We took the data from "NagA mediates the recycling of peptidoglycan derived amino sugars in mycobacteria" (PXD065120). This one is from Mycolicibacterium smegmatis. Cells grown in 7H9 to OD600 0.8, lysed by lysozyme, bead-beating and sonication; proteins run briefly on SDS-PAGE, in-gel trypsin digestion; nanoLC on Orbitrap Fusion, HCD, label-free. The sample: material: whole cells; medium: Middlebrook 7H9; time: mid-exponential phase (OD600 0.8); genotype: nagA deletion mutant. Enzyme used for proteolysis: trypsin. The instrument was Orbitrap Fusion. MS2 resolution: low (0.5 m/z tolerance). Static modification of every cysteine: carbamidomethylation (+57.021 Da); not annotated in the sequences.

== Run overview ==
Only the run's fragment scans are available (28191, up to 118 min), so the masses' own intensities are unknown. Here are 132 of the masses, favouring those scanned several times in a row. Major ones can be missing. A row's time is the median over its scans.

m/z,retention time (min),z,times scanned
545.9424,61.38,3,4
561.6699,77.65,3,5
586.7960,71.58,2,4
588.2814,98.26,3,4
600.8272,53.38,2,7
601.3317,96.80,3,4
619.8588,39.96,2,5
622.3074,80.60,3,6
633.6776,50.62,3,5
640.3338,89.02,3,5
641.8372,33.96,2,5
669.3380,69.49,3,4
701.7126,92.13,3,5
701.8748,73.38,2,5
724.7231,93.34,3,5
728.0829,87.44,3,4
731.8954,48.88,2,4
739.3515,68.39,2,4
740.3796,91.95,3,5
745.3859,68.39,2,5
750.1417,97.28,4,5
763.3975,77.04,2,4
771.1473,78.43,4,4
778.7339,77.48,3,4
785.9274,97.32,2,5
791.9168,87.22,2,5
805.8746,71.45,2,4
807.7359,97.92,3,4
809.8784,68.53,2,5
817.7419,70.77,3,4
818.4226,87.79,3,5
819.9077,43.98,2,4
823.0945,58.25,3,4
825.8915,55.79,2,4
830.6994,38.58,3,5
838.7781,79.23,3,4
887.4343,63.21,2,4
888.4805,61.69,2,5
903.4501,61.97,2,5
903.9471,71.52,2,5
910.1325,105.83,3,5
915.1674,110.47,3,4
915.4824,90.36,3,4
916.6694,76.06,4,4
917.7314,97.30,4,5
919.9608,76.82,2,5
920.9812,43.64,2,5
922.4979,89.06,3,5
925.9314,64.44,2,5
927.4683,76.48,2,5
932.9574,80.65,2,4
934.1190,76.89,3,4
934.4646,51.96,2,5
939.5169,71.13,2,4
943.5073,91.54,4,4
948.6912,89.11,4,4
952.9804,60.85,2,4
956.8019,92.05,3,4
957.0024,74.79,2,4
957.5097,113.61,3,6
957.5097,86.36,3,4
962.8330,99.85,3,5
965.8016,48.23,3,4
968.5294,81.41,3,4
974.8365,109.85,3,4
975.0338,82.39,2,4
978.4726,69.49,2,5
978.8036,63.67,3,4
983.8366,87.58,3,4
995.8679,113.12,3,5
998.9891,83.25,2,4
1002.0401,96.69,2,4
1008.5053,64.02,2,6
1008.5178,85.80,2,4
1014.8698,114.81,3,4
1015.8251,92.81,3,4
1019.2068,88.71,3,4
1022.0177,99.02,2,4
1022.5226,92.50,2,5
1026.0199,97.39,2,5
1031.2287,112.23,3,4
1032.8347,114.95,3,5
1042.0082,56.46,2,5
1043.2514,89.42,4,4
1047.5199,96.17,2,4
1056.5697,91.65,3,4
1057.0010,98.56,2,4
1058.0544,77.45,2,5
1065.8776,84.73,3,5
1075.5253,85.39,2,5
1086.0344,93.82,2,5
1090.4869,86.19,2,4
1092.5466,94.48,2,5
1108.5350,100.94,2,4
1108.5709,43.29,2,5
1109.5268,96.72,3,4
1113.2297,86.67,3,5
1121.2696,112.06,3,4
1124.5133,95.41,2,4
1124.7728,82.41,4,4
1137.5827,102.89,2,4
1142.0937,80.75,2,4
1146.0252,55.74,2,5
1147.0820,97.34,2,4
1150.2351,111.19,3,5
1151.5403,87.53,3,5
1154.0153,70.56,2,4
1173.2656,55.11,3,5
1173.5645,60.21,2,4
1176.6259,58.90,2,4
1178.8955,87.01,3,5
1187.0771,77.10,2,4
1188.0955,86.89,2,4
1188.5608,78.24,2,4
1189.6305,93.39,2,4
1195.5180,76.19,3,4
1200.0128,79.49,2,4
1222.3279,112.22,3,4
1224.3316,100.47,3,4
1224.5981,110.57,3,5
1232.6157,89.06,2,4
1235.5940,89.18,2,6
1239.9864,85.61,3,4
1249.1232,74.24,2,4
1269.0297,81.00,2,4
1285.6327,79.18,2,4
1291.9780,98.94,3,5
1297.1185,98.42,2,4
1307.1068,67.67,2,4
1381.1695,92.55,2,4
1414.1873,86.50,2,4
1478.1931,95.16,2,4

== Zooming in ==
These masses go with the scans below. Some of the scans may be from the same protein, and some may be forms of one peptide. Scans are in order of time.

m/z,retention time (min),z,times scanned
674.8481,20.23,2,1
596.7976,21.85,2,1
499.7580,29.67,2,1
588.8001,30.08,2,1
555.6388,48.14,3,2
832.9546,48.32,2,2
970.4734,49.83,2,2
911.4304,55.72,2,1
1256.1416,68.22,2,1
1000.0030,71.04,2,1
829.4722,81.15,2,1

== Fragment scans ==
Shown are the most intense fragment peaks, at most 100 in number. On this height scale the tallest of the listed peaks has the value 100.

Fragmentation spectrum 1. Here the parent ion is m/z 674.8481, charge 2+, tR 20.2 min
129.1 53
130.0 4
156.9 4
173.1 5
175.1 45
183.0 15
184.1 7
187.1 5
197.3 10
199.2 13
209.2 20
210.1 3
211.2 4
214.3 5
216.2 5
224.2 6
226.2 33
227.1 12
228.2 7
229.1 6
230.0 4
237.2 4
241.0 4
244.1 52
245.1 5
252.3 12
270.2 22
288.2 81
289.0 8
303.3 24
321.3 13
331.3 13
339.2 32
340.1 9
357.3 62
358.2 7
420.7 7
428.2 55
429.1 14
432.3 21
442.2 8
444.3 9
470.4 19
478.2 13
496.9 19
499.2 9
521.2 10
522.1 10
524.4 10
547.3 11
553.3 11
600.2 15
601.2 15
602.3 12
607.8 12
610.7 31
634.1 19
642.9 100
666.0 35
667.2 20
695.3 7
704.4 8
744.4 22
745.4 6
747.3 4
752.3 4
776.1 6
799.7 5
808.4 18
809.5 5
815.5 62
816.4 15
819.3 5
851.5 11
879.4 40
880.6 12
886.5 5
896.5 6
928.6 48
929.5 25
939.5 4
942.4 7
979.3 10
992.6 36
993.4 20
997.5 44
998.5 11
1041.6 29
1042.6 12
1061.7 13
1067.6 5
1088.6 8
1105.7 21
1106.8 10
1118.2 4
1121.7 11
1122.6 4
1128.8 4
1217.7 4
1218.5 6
Fragment matches:
y1 175.1
y2 303.3
y3 432.3
y4 547.3
y6 808.4
y7 879.4
y8 992.6
y8 2+ 496.9
y9 1105.7
y9 2+ 553.3
b2 244.1
b3 357.3
b4 470.4
b2-H2O 226.2
b3-H2O 339.2
a2 216.2
a4 442.2
precursor-H2O 2+ 666.0
b3 isotope 358.2
y6 isotope 809.5
y7 isotope 880.6
y8 isotope 993.4
y9 isotope 1106.8
Top hit: DKLLANM(ox)DEKR [99%]

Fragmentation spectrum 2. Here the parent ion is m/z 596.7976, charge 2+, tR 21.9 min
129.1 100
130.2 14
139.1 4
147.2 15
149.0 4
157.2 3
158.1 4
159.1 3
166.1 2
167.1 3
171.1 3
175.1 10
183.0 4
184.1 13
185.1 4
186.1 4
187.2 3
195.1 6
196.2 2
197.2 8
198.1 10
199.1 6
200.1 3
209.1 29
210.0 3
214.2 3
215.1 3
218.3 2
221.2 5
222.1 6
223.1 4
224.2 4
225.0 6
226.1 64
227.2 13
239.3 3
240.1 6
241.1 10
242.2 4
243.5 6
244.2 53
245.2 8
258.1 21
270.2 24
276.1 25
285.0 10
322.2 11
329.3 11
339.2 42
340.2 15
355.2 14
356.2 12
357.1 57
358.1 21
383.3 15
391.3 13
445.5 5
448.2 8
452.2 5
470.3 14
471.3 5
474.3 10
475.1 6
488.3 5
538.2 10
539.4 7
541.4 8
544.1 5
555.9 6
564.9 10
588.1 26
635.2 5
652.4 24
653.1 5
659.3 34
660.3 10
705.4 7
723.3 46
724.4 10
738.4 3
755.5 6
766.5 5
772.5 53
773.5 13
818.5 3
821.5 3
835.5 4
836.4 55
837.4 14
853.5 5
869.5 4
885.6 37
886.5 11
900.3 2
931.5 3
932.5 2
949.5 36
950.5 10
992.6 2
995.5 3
Compared with scan 1, the neutral mass is about 156.10 Da lighter. The peaks in common include scan 1's b2, b3 and b4. Moved by the same mass: that scan's y2 to 147.2 (y1 here), y3 to 276.1 (y2 here), y4 to 391.3 (y3 here), y6 to 652.4 (y5 here), y7 to 723.3 (y6 here).
Fragment matches:
y1 147.2
y2 276.1
y3 391.3
y4 538.2
y5 652.4
y6 723.3
y7 836.4
y8 949.5
b2 244.2
b3 357.1
b4 470.3
b5 541.4
y1-H2O 129.1
y2-H2O 258.1
y5-NH3 635.2
y6-H2O 705.4
y8-H2O 931.5
b2-H2O 226.1
b3-H2O 339.2
a3 329.3
precursor-H2O 2+ 588.1
b4 isotope 471.3
y6 isotope 724.4
y7 isotope 837.4
y8 isotope 950.5
Top hit: DKLLANM(ox)DEK [99%]

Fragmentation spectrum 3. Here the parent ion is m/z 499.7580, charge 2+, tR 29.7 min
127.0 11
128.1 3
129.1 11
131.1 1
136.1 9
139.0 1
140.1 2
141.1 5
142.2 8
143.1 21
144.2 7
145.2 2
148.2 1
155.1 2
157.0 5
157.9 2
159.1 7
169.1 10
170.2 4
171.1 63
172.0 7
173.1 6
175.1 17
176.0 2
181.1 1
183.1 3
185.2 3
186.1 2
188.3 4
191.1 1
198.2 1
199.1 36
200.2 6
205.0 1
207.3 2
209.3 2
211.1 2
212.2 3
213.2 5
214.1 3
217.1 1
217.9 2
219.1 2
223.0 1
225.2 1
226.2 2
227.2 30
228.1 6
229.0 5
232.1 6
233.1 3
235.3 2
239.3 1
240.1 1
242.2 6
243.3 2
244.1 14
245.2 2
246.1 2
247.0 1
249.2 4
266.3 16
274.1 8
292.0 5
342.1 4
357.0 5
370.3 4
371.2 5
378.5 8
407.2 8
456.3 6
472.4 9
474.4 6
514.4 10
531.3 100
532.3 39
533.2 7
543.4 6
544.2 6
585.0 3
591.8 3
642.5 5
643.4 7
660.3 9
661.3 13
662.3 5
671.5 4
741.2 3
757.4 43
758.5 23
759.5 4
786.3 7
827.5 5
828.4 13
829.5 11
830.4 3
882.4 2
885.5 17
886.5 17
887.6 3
Fragment matches:
y1 175.1
y2 274.1
y4 531.3
y4 2+ 266.3
y5 660.3
y6 757.4
y7 828.4
y8 885.5
b2 171.1
b3 242.2
a2 143.1
y4 isotope 532.3
y6 isotope 758.5
Top hit: LGAPEPCVR [99%]

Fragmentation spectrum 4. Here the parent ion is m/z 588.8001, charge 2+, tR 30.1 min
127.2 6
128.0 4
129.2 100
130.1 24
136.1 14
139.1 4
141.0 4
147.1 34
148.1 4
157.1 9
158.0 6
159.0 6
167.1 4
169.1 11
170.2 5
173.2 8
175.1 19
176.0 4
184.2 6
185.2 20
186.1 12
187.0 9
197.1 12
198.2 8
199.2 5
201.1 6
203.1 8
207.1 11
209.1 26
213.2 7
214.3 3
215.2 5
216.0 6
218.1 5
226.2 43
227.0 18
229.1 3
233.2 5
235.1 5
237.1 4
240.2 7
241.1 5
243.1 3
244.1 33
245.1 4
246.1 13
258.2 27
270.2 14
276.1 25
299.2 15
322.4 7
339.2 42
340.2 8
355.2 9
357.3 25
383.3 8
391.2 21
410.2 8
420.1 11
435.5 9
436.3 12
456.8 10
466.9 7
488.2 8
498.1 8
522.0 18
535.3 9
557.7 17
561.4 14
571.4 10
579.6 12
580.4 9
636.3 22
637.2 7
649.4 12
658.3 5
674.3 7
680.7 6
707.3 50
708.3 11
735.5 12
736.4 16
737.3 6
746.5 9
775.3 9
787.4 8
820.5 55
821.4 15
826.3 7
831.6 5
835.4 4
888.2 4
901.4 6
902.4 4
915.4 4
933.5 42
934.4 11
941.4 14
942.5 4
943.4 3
Against scan 2, the neutral mass is about 15.99 Da lighter. Recurring here: scan 2's b2, b3, y1, y2 and y3. Shifted by that mass: that scan's y5 to 636.3, y6 to 707.3, y7 to 820.5, y8 to 933.5.
Fragment matches:
y1 147.1
y2 276.1
y3 391.2
y5 636.3
y6 707.3
y7 820.5
y8 933.5
b2 244.1
b3 357.3
b8 901.4
y1-H2O 129.2
y2-H2O 258.2
y8-H2O 915.4
b2-H2O 226.2
b3-H2O 339.2
y5 isotope 637.2
y6 isotope 708.3
y7 isotope 821.4
b8 isotope 902.4
y8 isotope 934.4
Top hit: DKLLANMDEK [99%]

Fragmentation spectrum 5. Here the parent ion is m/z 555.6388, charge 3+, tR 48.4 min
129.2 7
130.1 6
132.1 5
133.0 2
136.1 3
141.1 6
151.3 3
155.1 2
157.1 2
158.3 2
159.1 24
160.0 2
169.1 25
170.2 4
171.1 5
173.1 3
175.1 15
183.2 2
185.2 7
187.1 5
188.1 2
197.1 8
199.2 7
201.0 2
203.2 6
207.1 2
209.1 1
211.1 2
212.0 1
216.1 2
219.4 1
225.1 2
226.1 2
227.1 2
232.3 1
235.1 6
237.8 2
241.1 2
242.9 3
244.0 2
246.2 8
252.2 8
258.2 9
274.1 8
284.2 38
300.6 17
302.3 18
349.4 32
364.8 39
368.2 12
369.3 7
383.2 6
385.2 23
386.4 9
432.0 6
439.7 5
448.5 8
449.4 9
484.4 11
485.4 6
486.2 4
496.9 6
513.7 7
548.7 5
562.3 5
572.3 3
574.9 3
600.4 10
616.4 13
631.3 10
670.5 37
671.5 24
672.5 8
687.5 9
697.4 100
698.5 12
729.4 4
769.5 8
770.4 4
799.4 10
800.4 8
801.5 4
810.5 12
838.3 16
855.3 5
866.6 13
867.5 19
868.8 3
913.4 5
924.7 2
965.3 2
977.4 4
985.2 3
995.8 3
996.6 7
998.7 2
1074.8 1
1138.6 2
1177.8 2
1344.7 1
Fragment matches:
y1 175.1
y3 385.2
y4 484.4
y5 670.5
y6 769.5
y7 866.6
b2 169.1
b7 799.4
y1-H2O 157.1
y3-NH3 368.2
a2 141.1
imm W 159.1
y6 isotope 770.4
Top hit: APHNHLEPVWVPLR [99%]

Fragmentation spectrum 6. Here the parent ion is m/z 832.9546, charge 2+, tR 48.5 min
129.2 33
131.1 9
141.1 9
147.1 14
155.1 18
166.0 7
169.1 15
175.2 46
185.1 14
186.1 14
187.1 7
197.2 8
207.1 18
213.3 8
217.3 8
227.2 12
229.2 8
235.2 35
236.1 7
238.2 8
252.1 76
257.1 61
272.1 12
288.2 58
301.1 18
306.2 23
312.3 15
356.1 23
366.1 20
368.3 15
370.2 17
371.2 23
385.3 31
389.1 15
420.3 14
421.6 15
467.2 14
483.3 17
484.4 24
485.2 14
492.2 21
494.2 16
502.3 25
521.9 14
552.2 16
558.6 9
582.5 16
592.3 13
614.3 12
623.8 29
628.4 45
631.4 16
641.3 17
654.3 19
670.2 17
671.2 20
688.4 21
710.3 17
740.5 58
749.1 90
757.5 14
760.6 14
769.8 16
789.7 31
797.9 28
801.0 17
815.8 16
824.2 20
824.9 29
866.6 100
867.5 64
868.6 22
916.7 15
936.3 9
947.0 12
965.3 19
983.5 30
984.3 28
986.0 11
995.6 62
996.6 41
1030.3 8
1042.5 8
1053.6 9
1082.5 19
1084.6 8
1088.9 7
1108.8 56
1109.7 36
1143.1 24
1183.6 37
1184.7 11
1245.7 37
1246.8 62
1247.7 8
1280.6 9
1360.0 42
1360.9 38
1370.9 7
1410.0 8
The same neutral mass as scan 5, at another charge and at about the same time. Shared peaks include scan 5's b2, y1, y3, y4 and y7.
Fragment matches:
y1 175.2
y2 288.2
y3 385.3
y4 484.4
y7 866.6
y8 995.6
y9 1108.8
y10 1245.7
y11 1360.0
y12 2+ 749.1
b2 169.1
b3 306.2
b4 420.3
b6 670.2
b11 1280.6
y3-NH3 368.3
a2 141.1
precursor-H2O 2+ 824.2
y7 isotope 867.5
y8 isotope 996.6
y9 isotope 1109.7
y11 isotope 1360.9
Top hit: APHNHLEPVWVPLR [99%]

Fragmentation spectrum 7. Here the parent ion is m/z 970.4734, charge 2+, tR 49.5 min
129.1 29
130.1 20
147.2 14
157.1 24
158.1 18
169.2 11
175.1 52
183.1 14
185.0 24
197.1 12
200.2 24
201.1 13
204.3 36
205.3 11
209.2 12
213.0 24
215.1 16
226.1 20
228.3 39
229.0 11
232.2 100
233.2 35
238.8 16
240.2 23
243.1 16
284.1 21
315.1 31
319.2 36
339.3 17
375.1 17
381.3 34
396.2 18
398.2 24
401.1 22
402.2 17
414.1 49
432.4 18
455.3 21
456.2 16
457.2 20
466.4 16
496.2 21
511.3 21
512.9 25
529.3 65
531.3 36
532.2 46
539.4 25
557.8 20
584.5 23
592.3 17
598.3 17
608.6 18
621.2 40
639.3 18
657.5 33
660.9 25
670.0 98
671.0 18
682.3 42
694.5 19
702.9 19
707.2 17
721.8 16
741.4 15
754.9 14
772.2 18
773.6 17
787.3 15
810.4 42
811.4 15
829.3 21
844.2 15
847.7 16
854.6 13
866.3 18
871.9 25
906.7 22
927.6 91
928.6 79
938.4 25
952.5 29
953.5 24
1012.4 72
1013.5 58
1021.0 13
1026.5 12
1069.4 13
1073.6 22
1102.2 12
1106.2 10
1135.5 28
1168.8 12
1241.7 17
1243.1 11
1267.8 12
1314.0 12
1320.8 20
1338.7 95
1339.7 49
Fragment matches:
y1 147.2
y2 204.3
y3 319.2
y4 432.4
y5 529.3
y6 657.5
y9 1073.6
y11 1241.7
y11 2+ 621.2
y12 1338.7
y12 2+ 670.0
b2 157.1
b3 228.3
b5 414.1
y5-H2O 511.3
b5-H2O 396.2
a3 200.2
a2 or y1-H2O 129.1
y12 isotope 1339.7
Top hit: VGAADSTPPADWDKPLDGK [99%]

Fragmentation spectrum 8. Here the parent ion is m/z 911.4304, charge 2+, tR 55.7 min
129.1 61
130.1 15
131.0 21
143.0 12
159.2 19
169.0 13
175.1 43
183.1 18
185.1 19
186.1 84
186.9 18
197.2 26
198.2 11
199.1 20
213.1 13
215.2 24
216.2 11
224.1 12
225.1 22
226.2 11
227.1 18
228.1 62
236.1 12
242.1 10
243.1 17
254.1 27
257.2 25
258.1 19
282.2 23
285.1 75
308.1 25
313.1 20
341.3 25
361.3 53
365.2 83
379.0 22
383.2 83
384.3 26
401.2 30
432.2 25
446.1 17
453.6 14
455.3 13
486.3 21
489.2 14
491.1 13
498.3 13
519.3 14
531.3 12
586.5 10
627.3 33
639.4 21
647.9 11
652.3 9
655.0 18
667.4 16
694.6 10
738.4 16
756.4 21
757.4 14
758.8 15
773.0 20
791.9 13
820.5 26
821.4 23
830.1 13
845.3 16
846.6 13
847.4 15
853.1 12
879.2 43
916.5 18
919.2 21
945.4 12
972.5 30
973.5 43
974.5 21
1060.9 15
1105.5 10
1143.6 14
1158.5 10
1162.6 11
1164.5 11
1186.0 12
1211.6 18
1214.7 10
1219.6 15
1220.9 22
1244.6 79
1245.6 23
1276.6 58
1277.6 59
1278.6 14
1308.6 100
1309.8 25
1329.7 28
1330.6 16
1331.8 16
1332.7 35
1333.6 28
Fragment matches:
y1 175.1
y5 667.4
y6 738.4
y11 1211.6
y12 1308.6
y12 2+ 655.0
b2 243.1
b4 401.2
b2-H2O 225.1
b3-H2O 282.2
b4-H2O 383.2
a2 215.2
a5 486.3
b4-H2O isotope 384.3
y12 isotope 1309.8
Top hit: EIGTIPSDVTAASEM(ox)ER [90%]

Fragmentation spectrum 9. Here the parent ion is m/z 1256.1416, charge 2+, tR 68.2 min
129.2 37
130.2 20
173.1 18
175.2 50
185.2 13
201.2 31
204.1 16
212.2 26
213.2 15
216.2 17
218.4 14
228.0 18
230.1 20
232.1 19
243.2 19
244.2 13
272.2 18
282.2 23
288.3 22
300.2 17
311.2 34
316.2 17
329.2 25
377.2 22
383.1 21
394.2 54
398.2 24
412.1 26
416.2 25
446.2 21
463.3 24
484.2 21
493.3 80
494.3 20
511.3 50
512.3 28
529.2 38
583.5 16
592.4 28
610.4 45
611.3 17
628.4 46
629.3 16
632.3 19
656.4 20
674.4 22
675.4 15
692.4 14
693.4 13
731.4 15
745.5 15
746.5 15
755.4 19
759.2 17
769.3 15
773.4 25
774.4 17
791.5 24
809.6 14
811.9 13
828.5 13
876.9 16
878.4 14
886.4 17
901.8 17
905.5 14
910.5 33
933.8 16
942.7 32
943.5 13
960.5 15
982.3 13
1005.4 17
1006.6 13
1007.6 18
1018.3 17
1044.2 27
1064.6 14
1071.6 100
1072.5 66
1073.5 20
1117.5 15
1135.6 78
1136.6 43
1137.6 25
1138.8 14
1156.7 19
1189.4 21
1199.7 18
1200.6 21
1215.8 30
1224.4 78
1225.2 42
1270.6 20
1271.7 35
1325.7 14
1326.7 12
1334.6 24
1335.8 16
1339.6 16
Fragment matches:
y1 175.2
y8 910.5
y11 1135.6
y13 1334.6
y18 2+ 942.7
b2 129.2
b3 230.1
b4 329.2
b5 416.2
b6 529.2
b7 628.4
b8 791.5
b3-H2O 212.2
b4-H2O 311.2
b5-H2O 398.2
b6-H2O 511.3
b7-H2O 610.4
b8-H2O 773.4
b7-H2O isotope 611.3
b7 isotope 629.3
y11 isotope 1136.6
y13 isotope 1335.8
Top hit: GATVSLVYLSADAKPGATGLESTM(ox)R [99%]

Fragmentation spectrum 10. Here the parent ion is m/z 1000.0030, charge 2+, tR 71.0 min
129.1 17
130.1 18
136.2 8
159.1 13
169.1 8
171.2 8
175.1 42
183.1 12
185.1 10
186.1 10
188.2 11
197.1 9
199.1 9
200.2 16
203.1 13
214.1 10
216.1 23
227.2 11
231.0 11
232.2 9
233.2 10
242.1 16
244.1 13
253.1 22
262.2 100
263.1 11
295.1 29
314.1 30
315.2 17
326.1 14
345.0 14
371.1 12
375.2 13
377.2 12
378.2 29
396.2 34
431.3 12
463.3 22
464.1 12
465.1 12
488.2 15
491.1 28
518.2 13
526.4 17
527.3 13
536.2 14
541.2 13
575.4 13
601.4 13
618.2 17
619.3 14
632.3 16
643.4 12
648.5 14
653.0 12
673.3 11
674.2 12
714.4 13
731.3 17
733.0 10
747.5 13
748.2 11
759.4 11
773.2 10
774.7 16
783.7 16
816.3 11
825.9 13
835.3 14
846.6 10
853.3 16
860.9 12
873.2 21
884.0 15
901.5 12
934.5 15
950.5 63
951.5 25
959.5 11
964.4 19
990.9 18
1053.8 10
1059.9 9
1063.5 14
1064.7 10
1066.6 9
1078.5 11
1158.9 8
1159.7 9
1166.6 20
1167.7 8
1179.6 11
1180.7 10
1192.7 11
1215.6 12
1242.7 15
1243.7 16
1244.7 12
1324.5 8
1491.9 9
Fragment matches:
y1 175.1
y2 232.2
y4 431.3
y6 643.4
y9 950.5
y10 1078.5
b2 295.1
b3 396.2
b11 1243.7
y2-H2O 214.1
b3-H2O 378.2
b4-H2O 491.1
y8 or y16 2+ 853.3
y9 isotope 951.5
b11 isotope 1244.7
Top hit: M(ox)M(ox)TIPTTLQPPLPDAQGR [99%]

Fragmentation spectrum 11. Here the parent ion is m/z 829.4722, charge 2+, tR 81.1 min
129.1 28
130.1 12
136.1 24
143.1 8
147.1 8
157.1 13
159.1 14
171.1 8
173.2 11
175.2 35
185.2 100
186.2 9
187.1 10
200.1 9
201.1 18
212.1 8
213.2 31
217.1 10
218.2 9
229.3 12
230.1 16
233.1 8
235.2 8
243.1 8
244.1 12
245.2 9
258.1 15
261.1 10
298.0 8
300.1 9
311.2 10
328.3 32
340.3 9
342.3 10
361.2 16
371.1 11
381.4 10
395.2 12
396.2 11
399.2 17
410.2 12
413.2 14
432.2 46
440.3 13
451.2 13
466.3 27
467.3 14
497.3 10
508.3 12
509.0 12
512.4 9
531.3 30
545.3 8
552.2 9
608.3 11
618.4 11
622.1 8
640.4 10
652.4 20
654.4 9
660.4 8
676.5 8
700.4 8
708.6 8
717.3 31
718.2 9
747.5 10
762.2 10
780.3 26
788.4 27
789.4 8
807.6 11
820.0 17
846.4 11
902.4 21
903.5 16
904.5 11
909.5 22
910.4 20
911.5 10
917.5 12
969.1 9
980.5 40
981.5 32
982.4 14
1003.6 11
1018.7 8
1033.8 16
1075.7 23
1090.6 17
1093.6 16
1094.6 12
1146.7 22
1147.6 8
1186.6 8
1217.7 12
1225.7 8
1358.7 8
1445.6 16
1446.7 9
Fragment matches:
y1 147.1
y6 660.4
y7 747.5
y8 846.4
y9 917.5
y10 1018.7
y11 1075.7
y12 1146.7
y13 1217.7
y15 1445.6
y16 2+ 780.3
b2 213.2
b3 328.3
b5 512.4
b7 640.4
y1-H2O 129.1
y2-H2O 200.1
y2-NH3 201.1
b11-H2O 980.5
a2 185.2
a3 300.1
b11-H2O isotope 981.5
y12 isotope 1147.6
y15 isotope 1446.7
Top hit: VLDLAAGTAVSTVELAK [99%]

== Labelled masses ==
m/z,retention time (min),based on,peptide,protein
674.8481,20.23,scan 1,DKLLANM(ox)DEKR,fabG4
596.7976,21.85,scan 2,DKLLANM(ox)DEK,fabG4
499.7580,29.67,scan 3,LGAPEPCVR,Iron-containing redox enzyme family protein (A0QTA7)
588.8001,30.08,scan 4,DKLLANMDEK,fabG4
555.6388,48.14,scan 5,APHNHLEPVWVPLR,Iron-containing redox enzyme family protein (A0QTA7)
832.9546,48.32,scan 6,APHNHLEPVWVPLR,Iron-containing redox enzyme family protein (A0QTA7)
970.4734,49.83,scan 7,VGAADSTPPADWDKPLDGK,fabG4
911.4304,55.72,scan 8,EIGTIPSDVTAASEM(ox)ER,Iron-containing redox enzyme family protein (A0QTA7)
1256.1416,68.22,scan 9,GATVSLVYLSADAKPGATGLESTM(ox)R,fabG4
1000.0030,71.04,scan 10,M(ox)M(ox)TIPTTLQPPLPDAQGR,Iron-containing redox enzyme family protein (A0QTA7)
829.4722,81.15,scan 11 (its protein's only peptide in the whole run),VLDLAAGTAVSTVELAK,menG (rests on one peptide)

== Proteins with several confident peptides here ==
- Scans 1, 2, 4, 7 and 9: 4 peptides of 3-oxoacyl-acyl-carrier protein reductase FabG4 (fabG4, I7G1P3). These scans cover residues 151-175, 192-210 and 297-307 of its 450 residues.
- Scans 3, 5, 6, 8 and 10: 4 peptides of Iron-containing redox enzyme family protein (MSMEG_1773, A0QTA7). These scans cover residues 1-18, 31-44, 99-115 and 262-270 of its 340 residues.